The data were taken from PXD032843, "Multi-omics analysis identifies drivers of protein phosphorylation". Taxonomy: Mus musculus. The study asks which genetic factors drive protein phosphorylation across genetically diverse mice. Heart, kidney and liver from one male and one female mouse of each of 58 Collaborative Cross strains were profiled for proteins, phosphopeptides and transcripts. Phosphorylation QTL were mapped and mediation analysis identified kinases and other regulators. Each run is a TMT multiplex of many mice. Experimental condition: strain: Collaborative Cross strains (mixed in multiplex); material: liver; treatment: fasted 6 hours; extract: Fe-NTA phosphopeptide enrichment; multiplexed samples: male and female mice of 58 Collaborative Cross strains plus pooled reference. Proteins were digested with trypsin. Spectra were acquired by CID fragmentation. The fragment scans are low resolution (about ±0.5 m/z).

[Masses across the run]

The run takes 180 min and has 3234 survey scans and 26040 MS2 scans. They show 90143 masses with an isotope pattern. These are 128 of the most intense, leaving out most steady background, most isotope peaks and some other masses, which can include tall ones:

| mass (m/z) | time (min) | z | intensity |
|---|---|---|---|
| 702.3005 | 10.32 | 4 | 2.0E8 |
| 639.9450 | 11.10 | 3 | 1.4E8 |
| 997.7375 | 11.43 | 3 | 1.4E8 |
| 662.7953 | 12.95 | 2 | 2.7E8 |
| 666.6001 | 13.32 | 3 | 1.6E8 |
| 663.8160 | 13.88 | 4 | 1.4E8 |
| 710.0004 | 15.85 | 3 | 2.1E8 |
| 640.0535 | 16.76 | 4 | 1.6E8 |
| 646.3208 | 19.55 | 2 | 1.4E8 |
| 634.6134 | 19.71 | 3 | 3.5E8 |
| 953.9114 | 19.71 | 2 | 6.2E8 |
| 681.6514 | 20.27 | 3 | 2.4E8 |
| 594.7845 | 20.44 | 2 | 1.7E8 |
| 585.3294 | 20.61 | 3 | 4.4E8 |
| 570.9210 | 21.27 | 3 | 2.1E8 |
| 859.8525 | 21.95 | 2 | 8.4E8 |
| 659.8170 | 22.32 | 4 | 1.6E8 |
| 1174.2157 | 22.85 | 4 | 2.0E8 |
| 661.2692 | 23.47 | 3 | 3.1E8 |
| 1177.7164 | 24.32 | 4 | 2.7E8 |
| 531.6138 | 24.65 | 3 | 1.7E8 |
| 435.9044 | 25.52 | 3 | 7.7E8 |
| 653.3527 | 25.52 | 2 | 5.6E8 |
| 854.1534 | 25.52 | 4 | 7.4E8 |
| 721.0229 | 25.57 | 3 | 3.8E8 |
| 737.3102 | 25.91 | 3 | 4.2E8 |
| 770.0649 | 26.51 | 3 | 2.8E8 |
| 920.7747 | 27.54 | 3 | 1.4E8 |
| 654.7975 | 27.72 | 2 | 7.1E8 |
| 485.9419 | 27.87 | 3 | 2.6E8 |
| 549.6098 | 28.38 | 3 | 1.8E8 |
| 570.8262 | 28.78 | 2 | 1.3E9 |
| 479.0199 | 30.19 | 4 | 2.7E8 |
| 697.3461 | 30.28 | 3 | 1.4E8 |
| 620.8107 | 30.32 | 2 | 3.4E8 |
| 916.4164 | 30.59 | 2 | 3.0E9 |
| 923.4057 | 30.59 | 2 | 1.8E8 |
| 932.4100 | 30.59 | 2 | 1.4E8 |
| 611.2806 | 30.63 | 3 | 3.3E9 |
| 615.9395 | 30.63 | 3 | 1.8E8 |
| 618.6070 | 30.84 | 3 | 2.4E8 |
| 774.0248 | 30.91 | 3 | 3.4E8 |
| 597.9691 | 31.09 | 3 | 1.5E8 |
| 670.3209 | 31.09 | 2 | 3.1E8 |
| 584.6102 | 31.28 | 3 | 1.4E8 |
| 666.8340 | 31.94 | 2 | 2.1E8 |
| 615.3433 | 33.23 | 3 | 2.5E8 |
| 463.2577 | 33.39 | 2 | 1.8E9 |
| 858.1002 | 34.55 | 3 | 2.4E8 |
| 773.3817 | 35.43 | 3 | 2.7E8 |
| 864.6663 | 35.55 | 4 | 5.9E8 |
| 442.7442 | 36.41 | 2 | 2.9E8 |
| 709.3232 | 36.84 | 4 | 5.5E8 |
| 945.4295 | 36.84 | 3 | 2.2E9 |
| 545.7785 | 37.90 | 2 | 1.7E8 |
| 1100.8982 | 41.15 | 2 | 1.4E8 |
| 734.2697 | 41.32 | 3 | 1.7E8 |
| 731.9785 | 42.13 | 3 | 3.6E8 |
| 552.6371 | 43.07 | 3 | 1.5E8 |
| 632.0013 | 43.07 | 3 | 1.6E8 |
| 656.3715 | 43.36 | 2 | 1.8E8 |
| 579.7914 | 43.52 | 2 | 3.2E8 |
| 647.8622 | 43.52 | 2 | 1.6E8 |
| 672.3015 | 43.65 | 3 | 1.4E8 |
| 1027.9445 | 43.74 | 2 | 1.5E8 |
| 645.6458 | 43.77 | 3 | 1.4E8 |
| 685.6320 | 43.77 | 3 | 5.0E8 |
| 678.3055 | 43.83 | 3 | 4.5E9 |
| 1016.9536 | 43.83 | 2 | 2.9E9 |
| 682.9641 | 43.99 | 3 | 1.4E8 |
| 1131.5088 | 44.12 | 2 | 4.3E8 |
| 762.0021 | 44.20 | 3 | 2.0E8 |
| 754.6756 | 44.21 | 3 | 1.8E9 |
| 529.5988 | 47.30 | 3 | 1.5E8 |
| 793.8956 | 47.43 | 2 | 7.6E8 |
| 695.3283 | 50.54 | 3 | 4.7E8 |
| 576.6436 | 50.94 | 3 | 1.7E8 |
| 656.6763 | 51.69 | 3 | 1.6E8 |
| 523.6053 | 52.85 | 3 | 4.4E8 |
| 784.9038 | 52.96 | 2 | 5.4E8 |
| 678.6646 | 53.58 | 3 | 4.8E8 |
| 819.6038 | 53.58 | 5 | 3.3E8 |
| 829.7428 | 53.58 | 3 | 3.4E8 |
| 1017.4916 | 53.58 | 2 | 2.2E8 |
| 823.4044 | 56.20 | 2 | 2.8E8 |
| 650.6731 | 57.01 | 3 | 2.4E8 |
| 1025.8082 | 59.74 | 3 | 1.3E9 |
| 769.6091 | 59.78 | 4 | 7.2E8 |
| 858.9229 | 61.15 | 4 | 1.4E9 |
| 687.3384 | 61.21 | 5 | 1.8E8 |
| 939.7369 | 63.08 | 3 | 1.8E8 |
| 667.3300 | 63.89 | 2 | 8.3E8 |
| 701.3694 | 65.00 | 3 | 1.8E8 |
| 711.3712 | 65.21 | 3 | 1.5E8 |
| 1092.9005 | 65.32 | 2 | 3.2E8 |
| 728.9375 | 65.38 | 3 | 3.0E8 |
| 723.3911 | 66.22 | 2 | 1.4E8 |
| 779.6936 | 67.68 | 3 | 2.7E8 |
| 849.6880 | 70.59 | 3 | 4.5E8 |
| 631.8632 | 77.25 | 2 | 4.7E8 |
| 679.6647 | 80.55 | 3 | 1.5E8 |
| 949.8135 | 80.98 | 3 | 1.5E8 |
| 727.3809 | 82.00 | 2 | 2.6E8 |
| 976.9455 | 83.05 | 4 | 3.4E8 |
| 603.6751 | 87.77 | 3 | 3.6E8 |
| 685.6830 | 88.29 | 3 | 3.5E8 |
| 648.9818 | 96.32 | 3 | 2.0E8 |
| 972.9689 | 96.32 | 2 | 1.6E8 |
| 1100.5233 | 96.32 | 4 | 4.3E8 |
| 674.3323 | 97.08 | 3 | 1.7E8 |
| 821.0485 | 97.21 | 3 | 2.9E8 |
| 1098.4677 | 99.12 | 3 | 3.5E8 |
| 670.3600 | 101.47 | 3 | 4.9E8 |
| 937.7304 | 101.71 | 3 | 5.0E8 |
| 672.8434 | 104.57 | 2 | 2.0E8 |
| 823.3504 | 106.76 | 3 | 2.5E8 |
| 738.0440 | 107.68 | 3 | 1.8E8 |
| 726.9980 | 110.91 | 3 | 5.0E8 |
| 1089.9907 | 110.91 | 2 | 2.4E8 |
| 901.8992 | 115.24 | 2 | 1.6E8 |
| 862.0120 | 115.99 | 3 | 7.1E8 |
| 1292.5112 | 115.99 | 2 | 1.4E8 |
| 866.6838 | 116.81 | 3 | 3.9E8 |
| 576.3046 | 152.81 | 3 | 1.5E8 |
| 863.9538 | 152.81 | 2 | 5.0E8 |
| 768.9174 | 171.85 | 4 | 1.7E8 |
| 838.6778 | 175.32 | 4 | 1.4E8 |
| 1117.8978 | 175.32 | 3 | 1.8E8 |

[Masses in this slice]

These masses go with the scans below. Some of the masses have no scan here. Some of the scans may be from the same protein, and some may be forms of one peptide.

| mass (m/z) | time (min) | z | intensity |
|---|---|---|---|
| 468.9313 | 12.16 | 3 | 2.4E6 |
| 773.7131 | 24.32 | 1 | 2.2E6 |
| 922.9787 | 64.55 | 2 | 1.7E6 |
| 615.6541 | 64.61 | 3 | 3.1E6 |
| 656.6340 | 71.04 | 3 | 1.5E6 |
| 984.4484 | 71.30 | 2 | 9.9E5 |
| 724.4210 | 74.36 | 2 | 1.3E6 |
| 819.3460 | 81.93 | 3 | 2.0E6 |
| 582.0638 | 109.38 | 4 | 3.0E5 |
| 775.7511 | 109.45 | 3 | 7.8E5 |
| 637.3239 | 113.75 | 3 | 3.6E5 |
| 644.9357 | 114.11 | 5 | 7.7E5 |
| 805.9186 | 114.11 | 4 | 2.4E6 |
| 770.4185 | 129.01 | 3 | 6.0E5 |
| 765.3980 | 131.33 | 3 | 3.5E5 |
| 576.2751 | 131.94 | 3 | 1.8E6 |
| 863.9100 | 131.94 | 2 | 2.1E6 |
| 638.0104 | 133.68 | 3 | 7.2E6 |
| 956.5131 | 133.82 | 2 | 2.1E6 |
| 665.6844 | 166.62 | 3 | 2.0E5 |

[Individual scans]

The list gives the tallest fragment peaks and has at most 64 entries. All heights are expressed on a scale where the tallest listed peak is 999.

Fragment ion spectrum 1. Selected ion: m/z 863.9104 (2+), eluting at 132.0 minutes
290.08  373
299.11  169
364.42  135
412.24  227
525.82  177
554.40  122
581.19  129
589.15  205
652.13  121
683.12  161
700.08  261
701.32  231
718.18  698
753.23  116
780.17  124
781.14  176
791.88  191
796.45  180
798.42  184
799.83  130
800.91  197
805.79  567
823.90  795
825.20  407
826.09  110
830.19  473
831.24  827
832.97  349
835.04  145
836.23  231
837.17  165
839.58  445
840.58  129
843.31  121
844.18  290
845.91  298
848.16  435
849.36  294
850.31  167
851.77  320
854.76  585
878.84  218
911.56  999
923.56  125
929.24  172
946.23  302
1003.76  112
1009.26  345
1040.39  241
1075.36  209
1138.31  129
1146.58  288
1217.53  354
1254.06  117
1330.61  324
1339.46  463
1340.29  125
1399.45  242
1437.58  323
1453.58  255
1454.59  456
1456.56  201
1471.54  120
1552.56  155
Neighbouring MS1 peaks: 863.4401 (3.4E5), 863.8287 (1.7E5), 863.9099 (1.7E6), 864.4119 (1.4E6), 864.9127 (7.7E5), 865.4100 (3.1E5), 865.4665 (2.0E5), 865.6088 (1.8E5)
Leading candidate: (tmt)-S(ph)IAAELDELADDR, 99%
What each peak is: {"290.08": "y2", "412.24": "b2-H3PO4", "554.40": "b4-H3PO4", "581.19": "b3", "589.15": "y5", "652.13": "b4", "683.12": "b5-H3PO4", "718.18": "y6", "753.23": "a5", "781.14": "b5", "796.45": "b6-H3PO4", "832.97": "y7", "854.76": "parent-H2O 2+", "911.56": "b7-H3PO4", "929.24": "y8-NH3", "946.23": "y8", "1009.26": "b7", "1040.39": "b8-H3PO4", "1075.36": "y9", "1138.31": "b8", "1146.58": "y10", "1217.53": "y11", "1330.61": "y12", "1339.46": "b11-H3PO4", "1340.29": "b11-H3PO4 isotope", "1437.58": "b11", "1454.59": "b12-H3PO4", "1552.56": "b12"}

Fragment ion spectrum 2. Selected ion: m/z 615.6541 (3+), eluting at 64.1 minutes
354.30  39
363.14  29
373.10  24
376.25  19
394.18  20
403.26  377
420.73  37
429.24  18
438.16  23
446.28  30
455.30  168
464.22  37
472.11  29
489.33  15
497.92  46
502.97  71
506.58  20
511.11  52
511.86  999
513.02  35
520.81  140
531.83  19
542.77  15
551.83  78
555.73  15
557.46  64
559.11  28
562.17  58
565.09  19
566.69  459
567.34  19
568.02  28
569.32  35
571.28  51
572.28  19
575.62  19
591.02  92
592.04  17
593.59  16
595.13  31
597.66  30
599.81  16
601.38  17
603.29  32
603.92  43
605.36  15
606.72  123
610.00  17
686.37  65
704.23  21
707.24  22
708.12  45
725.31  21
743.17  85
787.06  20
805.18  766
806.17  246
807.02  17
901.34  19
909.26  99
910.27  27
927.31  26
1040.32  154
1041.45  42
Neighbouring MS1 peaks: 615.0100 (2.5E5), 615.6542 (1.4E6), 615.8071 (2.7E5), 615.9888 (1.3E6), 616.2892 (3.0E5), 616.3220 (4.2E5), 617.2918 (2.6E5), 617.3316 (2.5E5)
Leading candidate: (tmt)-GQGLTGPSLPPGT(ph)PTR, 90%; (tmt)-GQGLTGPSLPPGTPT(ph)R, 10%
What each peak is for the first candidate: {"373.10": "y3", "403.26": "y7 2+", "455.30": "b8-H2O 2+", "464.22": "b8 2+", "472.11": "b3", "511.86": "b9-H2O 2+", "520.81": "b9 2+", "551.83": "y10 2+", "569.32": "b10 2+", "686.37": "b5", "707.24": "y7-H3PO4", "708.12": "y6", "725.31": "b6-H2O", "743.17": "b6", "805.18": "y7", "806.17": "y7 isotope", "909.26": "b8-H2O", "910.27": "b8-H2O isotope", "927.31": "b8", "1040.32": "b9", "1041.45": "b9 isotope"}

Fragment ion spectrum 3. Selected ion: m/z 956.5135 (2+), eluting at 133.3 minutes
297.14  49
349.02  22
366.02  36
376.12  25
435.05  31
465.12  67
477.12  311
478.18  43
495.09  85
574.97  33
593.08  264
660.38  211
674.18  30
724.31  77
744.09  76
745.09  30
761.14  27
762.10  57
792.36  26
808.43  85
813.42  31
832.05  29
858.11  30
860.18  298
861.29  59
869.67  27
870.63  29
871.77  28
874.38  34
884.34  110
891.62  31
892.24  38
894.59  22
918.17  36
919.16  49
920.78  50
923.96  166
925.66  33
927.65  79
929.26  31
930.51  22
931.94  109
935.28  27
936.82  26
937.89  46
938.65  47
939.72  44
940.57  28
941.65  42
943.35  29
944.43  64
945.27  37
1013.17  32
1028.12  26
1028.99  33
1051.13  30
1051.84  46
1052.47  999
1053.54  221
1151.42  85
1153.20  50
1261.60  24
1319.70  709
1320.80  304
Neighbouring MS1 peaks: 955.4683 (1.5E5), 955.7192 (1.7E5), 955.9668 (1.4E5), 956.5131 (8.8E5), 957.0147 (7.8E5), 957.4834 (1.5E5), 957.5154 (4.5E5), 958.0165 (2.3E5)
Leading candidate: (ac)-SS(ph)PAQPAVPAPLANLK(tmt), 90%; (ac)-S(ph)SPAQPAVPAPLANLK(tmt), 10%
What each peak is for the first candidate: {"366.02": "a3", "376.12": "y1", "465.12": "b4", "495.09": "b5-H3PO4", "574.97": "b5-H2O", "593.08": "b5", "660.38": "y11 2+", "674.18": "y4", "744.09": "b7-NH3", "745.09": "b7-NH3 isotope", "761.14": "b7", "762.10": "b8-H3PO4", "808.43": "y14 2+", "860.18": "b8", "861.29": "b8 isotope", "884.34": "y6", "929.26": "a9", "930.51": "b10-H3PO4", "1052.47": "y8", "1053.54": "y8 isotope", "1151.42": "y9", "1319.70": "y11", "1320.80": "y11 isotope"}

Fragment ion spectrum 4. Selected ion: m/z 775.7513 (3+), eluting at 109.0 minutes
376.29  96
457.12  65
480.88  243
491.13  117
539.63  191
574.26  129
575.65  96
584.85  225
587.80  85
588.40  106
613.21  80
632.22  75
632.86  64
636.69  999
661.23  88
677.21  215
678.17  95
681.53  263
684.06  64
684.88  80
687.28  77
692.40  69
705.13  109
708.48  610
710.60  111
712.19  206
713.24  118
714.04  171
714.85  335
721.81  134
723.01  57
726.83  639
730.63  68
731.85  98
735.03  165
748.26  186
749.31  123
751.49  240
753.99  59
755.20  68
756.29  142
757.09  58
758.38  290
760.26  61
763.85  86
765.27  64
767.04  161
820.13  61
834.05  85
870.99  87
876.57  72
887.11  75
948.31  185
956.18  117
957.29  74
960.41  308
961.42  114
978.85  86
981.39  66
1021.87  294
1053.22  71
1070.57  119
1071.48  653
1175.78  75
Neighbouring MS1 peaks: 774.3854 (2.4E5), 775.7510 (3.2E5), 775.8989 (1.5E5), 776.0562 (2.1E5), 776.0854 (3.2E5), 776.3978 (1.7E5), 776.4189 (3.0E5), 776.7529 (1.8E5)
Leading candidate: (tmt)-NDM(ox)AVPT(ph)PPPPPVLPTK(tmt), 99%
What each peak is: {"376.29": "y1", "539.63": "y8 2+", "574.26": "y3", "587.80": "y9 2+", "636.69": "y10 2+", "677.21": "b4", "678.17": "b4 isotope", "687.28": "y4", "721.81": "b11 2+ or b12-H3PO4 2+", "726.83": "y11 2+", "758.38": "b5-H2O", "820.13": "b13 2+"}

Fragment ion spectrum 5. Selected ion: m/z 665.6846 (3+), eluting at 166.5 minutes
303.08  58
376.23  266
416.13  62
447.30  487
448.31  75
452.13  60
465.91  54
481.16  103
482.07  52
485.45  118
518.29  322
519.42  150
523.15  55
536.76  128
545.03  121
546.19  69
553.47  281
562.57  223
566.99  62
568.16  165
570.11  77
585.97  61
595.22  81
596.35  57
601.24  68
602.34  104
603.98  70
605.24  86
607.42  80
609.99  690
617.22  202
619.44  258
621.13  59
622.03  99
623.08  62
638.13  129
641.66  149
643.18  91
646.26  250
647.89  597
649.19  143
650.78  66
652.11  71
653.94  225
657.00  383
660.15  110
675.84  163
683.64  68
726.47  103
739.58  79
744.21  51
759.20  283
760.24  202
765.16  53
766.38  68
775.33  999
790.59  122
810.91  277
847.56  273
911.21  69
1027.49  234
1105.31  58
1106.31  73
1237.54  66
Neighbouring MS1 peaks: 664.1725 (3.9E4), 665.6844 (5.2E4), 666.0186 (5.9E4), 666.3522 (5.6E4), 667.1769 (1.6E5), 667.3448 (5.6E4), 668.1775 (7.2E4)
Leading candidate: (tmt)-S(ph)PTGLTLGSLVDEIQR, 55%; (tmt)-SPT(ph)GLTLGSLVDEIQR, 15%; (tmt)-SPTGLT(ph)LGSLVDEIQR, 10%; (tmt)-SPTGLTLGS(ph)LVDEIQR, 5%
What each peak is for the first candidate: {"303.08": "y2", "416.13": "y3", "553.47": "b9-H2O 2+", "562.57": "b9 2+", "570.11": "b10-H3PO4 2+", "595.22": "b3", "609.99": "b10-H2O 2+", "652.11": "b4", "759.20": "y6", "790.59": "b13 2+", "911.21": "b15 2+"}

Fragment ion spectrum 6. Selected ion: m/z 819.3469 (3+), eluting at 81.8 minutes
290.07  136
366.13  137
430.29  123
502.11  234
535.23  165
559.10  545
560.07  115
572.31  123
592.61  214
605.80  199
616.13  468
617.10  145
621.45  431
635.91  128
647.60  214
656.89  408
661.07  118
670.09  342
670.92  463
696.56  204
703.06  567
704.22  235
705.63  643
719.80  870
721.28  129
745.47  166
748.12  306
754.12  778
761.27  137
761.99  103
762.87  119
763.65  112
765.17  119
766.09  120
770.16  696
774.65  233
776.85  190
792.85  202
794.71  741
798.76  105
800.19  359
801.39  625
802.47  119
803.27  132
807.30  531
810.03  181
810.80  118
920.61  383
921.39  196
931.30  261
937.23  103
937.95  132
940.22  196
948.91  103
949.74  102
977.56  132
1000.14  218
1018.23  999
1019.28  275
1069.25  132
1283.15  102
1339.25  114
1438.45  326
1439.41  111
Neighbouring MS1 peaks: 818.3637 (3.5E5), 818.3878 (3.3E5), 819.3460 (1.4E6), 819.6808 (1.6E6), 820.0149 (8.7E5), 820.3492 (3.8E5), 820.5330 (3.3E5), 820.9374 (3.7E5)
Leading candidate: (tmt)-TVS(ph)QQS(ph)FDGVSLDSGGPDDR, 75%; (tmt)-T(ph)VSQQS(ph)FDGVSLDSGGPDDR, 15%; (tmt)-T(ph)VS(ph)QQSFDGVSLDSGGPDDR, 10%
What each peak is for the first candidate: {"290.07": "y2", "430.29": "b2", "502.11": "y4", "559.10": "y5", "560.07": "y5 isotope", "616.13": "y6", "617.10": "y6 isotope", "670.92": "b10-H3PO4 2+", "703.06": "y7", "704.22": "y7 isotope", "719.80": "b10 2+", "754.12": "b11-H2O 2+", "800.19": "y8-H2O", "920.61": "b14 2+", "931.30": "y9", "940.22": "b15-H2O 2+", "1018.23": "y10", "1019.28": "y10 isotope", "1339.25": "b9", "1438.45": "b10", "1439.41": "b10 isotope"}

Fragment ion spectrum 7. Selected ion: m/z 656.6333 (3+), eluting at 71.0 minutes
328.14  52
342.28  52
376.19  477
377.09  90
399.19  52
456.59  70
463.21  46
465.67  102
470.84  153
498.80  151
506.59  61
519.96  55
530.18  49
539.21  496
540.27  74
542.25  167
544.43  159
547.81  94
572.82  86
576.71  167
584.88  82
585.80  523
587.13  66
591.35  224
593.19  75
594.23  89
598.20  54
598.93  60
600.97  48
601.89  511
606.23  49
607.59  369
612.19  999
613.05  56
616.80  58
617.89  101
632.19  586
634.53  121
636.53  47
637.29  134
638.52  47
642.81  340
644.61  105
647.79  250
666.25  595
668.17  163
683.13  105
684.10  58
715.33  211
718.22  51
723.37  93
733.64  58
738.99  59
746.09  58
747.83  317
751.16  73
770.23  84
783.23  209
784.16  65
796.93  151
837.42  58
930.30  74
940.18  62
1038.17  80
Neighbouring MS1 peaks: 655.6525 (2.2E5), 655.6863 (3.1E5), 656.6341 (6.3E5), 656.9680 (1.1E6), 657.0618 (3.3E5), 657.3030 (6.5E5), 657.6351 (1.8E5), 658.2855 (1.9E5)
Leading candidate: (tmt)-ETGS(ph)PPC(cam)FDEYK(tmt), 90%; (tmt)-ET(ph)GSPPC(cam)FDEYK(tmt), 5%
What each peak is for the first candidate: {"376.19": "y1", "377.09": "y1 isotope", "465.67": "y5 2+", "470.84": "b7-H3PO4 2+", "539.21": "y2", "540.27": "y2 isotope", "544.43": "b8-H3PO4 2+", "593.19": "b8 2+", "594.23": "y7 2+", "601.89": "b9-H3PO4 2+", "642.81": "y8 2+", "666.25": "b10-H3PO4 2+ or b4-H2O", "668.17": "y3", "683.13": "b5-H3PO4", "715.33": "b10 2+", "747.83": "b11-H3PO4 2+", "783.23": "y4", "784.16": "y4 isotope", "796.93": "b11 2+", "930.30": "y5", "940.18": "b7-H3PO4", "1038.17": "b7"}

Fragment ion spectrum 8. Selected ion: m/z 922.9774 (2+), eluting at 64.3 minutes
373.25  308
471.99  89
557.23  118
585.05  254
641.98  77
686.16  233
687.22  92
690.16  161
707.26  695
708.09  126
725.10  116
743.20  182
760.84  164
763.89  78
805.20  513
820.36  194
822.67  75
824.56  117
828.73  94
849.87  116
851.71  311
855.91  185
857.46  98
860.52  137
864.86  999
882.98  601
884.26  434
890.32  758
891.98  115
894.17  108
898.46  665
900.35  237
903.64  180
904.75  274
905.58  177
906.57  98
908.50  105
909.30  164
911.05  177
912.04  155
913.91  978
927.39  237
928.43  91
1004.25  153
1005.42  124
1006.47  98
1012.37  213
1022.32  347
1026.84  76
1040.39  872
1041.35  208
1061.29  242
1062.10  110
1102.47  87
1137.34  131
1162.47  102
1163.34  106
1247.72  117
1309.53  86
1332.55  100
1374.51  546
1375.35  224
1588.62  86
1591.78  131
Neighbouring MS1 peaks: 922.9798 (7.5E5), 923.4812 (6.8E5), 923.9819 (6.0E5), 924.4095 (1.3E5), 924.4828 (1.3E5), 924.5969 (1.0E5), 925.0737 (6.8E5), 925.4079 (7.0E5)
The same neutral mass as scan 2, at another charge and at about the same time. Recurring here: scan 2's b3, b5, b6, b8, b9, y3 and y7.
Leading candidate: (tmt)-GQGLTGPSLPPGT(ph)PTR, 98%
What each peak is: {"373.25": "y3", "471.99": "b3", "557.23": "a4", "585.05": "b4", "686.16": "b5", "687.22": "b5 isotope", "690.16": "y6-H2O", "707.26": "y7-H3PO4", "725.10": "b6-H2O", "743.20": "b6", "805.20": "y7", "820.36": "y8-H3PO4", "900.35": "y8-H2O", "909.30": "b8-H2O", "913.91": "parent-H2O 2+", "927.39": "b8", "928.43": "b8 isotope", "1004.25": "y10-H3PO4", "1022.32": "b9-H2O", "1040.39": "b9", "1041.35": "b9 isotope", "1061.29": "y11-H3PO4", "1062.10": "y11-H3PO4 isotope", "1102.47": "y10", "1137.34": "b10", "1162.47": "y12-H3PO4", "1332.55": "y14-H3PO4", "1374.51": "b13-H3PO4", "1375.35": "b13-H3PO4 isotope"}

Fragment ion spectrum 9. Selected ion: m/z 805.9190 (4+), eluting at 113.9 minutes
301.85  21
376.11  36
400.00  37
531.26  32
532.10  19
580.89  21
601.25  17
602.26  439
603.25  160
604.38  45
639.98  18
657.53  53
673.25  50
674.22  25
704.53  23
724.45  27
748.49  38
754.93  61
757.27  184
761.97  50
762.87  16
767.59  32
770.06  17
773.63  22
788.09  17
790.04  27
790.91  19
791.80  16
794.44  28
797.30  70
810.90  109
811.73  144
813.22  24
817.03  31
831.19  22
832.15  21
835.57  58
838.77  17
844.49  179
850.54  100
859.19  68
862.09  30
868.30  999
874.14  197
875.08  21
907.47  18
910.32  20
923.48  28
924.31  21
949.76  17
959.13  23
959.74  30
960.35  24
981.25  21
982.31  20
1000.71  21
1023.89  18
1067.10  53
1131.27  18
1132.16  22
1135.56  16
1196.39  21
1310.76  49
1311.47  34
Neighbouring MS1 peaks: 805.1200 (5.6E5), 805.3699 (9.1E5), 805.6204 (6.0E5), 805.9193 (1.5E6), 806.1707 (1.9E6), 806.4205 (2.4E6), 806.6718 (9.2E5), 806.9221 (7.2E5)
Leading candidate: (tmt)-MPALRPPS(ph)PGPPLPQASQEEGTAPEK(tmt), 90%
What each peak is: {"376.11": "y1", "531.26": "b8-H3PO4 2+", "602.26": "y3", "603.25": "y3 isotope", "673.25": "y4", "674.22": "y4 isotope", "757.27": "y5-NH3", "761.97": "b13-H3PO4 2+", "810.90": "b13 2+", "850.54": "b14-H2O 2+", "874.14": "b15-H3PO4 2+", "923.48": "b15 2+", "959.13": "b16 2+", "960.35": "y7"}

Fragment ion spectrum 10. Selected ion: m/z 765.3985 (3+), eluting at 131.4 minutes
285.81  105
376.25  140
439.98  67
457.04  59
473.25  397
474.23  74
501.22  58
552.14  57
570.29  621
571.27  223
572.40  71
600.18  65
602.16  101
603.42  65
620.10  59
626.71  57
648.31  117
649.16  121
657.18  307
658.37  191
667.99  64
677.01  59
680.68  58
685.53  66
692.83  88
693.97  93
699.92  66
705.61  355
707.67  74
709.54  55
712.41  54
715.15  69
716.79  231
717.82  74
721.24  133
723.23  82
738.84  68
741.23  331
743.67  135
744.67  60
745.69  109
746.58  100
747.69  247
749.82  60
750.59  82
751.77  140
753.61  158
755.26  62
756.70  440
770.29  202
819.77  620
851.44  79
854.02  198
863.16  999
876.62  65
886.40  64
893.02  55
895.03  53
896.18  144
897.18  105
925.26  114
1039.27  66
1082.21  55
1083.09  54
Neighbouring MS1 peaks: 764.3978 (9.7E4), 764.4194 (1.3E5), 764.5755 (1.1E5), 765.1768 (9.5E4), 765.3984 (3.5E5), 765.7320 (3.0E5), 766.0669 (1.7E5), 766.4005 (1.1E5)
Leading candidate: (tmt)-TGS(ph)PLC(cam)IEEIEVSPPK(tmt), 80%; (tmt)-T(ph)GSPLC(cam)IEEIEVSPPK(tmt), 5%
What each peak is for the first candidate: {"285.81": "y3 2+", "376.25": "y1", "457.04": "b3-H3PO4", "473.25": "y2", "474.23": "y2 isotope", "570.29": "y3", "571.27": "y3 isotope", "649.16": "b9 2+", "657.18": "y4", "685.53": "y10 2+", "705.61": "b10 2+", "721.24": "b11-H3PO4 2+", "770.29": "b12-H3PO4 2+ or b11 2+", "819.77": "b12 2+", "854.02": "b13-H2O 2+", "863.16": "b13 2+", "925.26": "b6"}

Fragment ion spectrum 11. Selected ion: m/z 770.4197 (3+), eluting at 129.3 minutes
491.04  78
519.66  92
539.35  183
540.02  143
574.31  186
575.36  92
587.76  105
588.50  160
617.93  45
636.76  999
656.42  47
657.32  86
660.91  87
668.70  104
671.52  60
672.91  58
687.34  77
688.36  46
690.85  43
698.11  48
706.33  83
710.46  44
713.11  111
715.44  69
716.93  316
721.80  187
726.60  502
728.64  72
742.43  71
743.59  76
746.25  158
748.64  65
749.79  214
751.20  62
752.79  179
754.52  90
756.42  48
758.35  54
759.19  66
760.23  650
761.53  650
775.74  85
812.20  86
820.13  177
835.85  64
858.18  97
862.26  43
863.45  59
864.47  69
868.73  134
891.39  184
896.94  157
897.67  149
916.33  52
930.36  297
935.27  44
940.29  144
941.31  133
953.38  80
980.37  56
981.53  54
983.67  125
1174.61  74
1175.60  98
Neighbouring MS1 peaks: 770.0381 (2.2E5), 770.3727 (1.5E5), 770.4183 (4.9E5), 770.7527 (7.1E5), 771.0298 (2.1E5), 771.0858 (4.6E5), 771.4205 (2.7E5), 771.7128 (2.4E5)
Compared with scan 4, this peptide measures about 15.99 Da lighter. Recurring here: scan 4's y3, y4, y8 2+, y9 2+ and y10 2+. Shifted by that mass, divided by the ion's charge: that scan's b13 2+ to 812.20.
Leading candidate: (tmt)-NDMAVPT(ph)PPPPPVLPTK(tmt), 99%
What each peak is: {"519.66": "b8-H3PO4 2+ or b7 2+", "539.35": "y8 2+", "574.31": "y3", "575.36": "y3 isotope", "587.76": "y9 2+", "636.76": "y10 2+", "687.34": "y4", "726.60": "y12-H3PO4 2+ or y11 2+", "742.43": "b5-H2O", "760.23": "b5", "775.74": "y12 2+", "812.20": "b13 2+", "868.73": "b14 2+", "983.67": "y16 2+", "1174.61": "y9"}

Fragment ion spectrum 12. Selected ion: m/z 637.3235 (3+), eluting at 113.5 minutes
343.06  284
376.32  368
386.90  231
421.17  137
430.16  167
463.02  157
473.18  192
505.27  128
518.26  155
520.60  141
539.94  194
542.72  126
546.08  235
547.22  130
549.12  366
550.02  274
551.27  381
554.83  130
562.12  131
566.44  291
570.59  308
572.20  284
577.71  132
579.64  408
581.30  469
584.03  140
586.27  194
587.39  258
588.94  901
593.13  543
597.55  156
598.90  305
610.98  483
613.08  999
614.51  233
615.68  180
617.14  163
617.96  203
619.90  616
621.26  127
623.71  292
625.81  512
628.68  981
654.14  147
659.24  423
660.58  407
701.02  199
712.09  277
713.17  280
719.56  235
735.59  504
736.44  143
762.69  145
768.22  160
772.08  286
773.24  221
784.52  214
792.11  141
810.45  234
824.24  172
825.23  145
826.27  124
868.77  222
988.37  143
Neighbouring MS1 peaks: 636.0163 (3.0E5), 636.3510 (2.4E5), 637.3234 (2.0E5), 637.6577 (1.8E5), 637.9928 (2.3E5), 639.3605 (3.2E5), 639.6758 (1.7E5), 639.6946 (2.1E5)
Leading candidate: (tmt)-NMALLSQLYHS(ph)PAR, 95%
What each peak is: {"343.06": "y3", "518.26": "a3", "546.08": "b3", "549.12": "y5-H3PO4", "551.27": "b8 2+", "659.24": "b4", "701.02": "b10 2+", "735.59": "b11-H3PO4 2+"}

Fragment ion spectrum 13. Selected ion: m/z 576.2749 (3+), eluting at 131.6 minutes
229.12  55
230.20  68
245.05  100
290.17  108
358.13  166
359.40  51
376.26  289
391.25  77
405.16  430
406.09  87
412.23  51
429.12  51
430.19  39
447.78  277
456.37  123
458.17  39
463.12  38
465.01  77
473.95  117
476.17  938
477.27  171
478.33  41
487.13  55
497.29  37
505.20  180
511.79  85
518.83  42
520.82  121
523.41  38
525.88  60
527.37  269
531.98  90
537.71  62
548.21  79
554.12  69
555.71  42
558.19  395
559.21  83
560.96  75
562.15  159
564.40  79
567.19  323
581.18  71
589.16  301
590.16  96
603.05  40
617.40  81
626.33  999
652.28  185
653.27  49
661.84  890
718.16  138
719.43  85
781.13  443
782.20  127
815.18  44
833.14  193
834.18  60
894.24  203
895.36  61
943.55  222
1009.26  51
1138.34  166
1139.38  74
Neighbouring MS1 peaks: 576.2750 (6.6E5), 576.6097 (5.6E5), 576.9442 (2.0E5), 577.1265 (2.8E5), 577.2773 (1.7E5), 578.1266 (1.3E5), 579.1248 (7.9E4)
The same neutral mass as scan 1, in a different charge state and at about the same time. The peaks in common include that scan's b4, b5, b7, b8, y2, y5, y6 and y7.
Leading candidate: (tmt)-S(ph)IAAELDELADDR, 99%
What each peak is: {"290.17": "y2", "405.16": "y3", "406.09": "y3 isotope", "412.23": "b2-H3PO4", "447.78": "b6 2+", "456.37": "b7-H3PO4 2+", "458.17": "y4-H2O", "473.95": "y8 2+", "476.17": "y4", "477.27": "y4 isotope", "505.20": "b7 2+", "520.82": "b8-H3PO4 2+", "554.12": "b4-H3PO4", "581.18": "b3", "589.16": "y5", "590.16": "y5 isotope", "617.40": "b9-H2O 2+", "626.33": "b9 2+", "652.28": "b4", "653.27": "b4 isotope", "661.84": "b10 2+", "718.16": "y6", "719.43": "b11 2+", "781.13": "b5", "782.20": "b5 isotope", "815.18": "y7-H2O", "833.14": "y7", "834.18": "y7 isotope", "894.24": "b6", "895.36": "b6 isotope", "1009.26": "b7", "1138.34": "b8", "1139.38": "b8 isotope"}

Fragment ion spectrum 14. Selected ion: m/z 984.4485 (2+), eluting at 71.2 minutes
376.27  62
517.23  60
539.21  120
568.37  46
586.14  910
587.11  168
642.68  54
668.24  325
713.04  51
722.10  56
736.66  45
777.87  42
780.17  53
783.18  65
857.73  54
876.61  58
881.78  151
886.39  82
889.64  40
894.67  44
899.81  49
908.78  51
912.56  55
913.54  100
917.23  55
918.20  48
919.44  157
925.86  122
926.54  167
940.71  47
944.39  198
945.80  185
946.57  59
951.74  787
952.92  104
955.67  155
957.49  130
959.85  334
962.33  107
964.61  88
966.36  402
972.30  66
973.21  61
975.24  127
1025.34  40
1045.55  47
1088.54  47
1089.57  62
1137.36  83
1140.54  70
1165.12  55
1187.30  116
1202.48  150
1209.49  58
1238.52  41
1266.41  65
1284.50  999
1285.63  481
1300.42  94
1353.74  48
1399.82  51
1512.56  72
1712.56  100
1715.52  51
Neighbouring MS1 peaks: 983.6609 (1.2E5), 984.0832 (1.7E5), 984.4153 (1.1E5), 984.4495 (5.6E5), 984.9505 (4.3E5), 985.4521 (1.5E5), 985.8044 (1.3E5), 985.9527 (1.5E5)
The same neutral mass as scan 7, in a different charge state and at about the same time. The peaks in common include scan 7's y1, y2, y3, y4 and y8 2+.
Leading candidate: (tmt)-ETGS(ph)PPC(cam)FDEYK(tmt), 95%
What each peak is: {"376.27": "y1", "517.23": "b3", "539.21": "y2", "586.14": "b4-H3PO4", "587.11": "b4-H3PO4 isotope", "642.68": "y8 2+", "668.24": "y3", "780.17": "b6-H3PO4", "783.18": "y4", "975.24": "parent-H2O 2+", "1187.30": "y7", "1202.48": "b9-H3PO4", "1266.41": "y8-H2O", "1284.50": "y8", "1285.63": "y8 isotope", "1300.42": "b9"}

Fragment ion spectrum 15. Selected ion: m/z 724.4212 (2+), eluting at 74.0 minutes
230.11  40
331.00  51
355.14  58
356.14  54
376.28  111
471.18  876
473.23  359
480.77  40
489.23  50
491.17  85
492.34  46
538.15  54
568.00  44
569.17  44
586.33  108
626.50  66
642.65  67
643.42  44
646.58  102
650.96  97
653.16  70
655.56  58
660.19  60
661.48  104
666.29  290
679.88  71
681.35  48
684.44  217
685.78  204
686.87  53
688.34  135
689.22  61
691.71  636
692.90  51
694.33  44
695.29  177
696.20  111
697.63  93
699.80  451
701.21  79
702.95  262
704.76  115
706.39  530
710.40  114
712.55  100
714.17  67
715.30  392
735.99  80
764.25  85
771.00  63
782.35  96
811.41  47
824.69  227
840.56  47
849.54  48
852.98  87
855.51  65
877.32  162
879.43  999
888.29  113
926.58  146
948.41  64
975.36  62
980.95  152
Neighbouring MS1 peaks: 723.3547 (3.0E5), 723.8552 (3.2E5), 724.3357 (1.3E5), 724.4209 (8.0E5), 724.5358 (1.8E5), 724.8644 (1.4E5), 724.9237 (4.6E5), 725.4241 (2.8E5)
Leading candidate: (tmt)-TAS(ph)PPVLPK(tmt), 95%
What each peak is: {"376.28": "y1", "471.18": "b3-H3PO4", "473.23": "y2", "569.17": "b3", "586.33": "y3", "666.29": "b4", "715.30": "parent-H2O 2+", "782.35": "y5", "879.43": "y6", "975.36": "b7"}

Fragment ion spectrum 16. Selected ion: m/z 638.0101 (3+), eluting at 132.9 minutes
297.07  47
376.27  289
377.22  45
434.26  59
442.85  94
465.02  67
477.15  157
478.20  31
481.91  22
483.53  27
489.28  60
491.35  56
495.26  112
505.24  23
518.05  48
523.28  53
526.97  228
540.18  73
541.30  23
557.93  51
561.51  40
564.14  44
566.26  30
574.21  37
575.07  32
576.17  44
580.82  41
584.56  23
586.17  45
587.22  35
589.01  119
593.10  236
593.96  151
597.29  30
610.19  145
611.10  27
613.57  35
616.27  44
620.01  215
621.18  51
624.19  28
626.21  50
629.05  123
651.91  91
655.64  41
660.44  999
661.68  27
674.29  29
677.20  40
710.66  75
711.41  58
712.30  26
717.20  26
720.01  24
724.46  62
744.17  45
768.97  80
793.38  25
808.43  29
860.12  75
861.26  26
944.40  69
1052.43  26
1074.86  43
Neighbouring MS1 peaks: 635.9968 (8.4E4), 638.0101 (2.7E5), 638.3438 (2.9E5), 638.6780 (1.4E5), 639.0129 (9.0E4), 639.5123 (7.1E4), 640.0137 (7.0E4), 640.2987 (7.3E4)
The same neutral mass as scan 3, in a different charge state and at about the same time. The peaks in common include that scan's b4, b5, y1, y4, y11 2+ and y14 2+.
Leading candidate: (ac)-SS(ph)PAQPAVPAPLANLK(tmt), 80%; (ac)-S(ph)SPAQPAVPAPLANLK(tmt), 20%
What each peak is for the first candidate: {"376.27": "y1", "377.22": "y1 isotope", "442.85": "y6 2+", "465.02": "b4", "489.28": "y2", "495.26": "b5-H3PO4", "526.97": "y8 2+", "593.10": "b5", "620.01": "b12 2+", "660.44": "y11 2+", "674.29": "y4", "724.46": "y12 2+", "744.17": "b7-NH3", "768.97": "b15 2+", "808.43": "y14 2+"}

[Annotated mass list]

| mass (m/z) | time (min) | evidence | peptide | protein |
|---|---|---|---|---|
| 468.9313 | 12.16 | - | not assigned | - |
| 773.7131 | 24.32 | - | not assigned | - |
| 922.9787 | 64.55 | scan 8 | (tmt)-GQGLTGPSLPPGT(ph)PTR | Ehhadh |
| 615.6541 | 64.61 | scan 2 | (tmt)-GQGLTGPSLPPGT(ph)PTR (site uncertain) | Ehhadh |
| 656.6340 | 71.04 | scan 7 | (tmt)-ETGS(ph)PPC(cam)FDEYK(tmt) (site uncertain) | Prdm2 |
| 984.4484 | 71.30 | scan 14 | (tmt)-ETGS(ph)PPC(cam)FDEYK(tmt) | Prdm2 |
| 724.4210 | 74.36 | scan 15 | (tmt)-TAS(ph)PPVLPK(tmt) | Prdm2 |
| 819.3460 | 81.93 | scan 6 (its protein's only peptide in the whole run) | (tmt)-TVS(ph)QQS(ph)FDGVSLDSGGPDDR (site uncertain) | Bltp3a (rests on one peptide) |
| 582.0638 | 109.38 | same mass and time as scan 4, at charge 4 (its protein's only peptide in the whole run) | (tmt)-NDM(ox)AVPT(ph)PPPPPVLPTK(tmt) | Med15 (rests on one peptide) |
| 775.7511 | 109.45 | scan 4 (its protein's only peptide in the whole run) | (tmt)-NDM(ox)AVPT(ph)PPPPPVLPTK(tmt) | Med15 (rests on one peptide) |
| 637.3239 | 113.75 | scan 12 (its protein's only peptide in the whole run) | (tmt)-NMALLSQLYHS(ph)PAR | Elavl1 (rests on one peptide) |
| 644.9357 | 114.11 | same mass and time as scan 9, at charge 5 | (tmt)-MPALRPPS(ph)PGPPLPQASQEEGTAPEK(tmt) | Scap |
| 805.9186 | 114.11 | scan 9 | (tmt)-MPALRPPS(ph)PGPPLPQASQEEGTAPEK(tmt) | Scap |
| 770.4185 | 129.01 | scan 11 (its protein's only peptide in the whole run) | (tmt)-NDMAVPT(ph)PPPPPVLPTK(tmt) | Med15 (rests on one peptide) |
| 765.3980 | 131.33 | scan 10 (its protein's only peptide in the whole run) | (tmt)-TGS(ph)PLC(cam)IEEIEVSPPK(tmt) (site uncertain) | Adh4 (rests on one peptide) |
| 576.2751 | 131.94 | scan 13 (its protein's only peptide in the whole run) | (tmt)-S(ph)IAAELDELADDR | Stx16 (rests on one peptide) |
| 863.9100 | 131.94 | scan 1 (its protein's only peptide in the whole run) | (tmt)-S(ph)IAAELDELADDR | Stx16 (rests on one peptide) |
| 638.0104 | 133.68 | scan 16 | (ac)-SS(ph)PAQPAVPAPLANLK(tmt) (site uncertain) | Aldh1a7 |
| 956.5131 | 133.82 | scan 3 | (ac)-SS(ph)PAQPAVPAPLANLK(tmt) (site uncertain) | Aldh1a7 |
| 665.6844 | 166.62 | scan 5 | (tmt)-S(ph)PTGLTLGSLVDEIQR (site uncertain) | Ehhadh |

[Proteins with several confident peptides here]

- Scans 2, 5 and 8: 2 peptides of Peroxisomal bifunctional enzyme (Ehhadh, Q9DBM2). These scans cover residues 68-83 and 531-546 of its 718 residues.
- Scans 7, 14 and 15: 2 peptides of PR domain zinc finger protein 2 (Prdm2, A2A7B5). These scans cover residues 636-644 and 789-800 of its 1709 residues.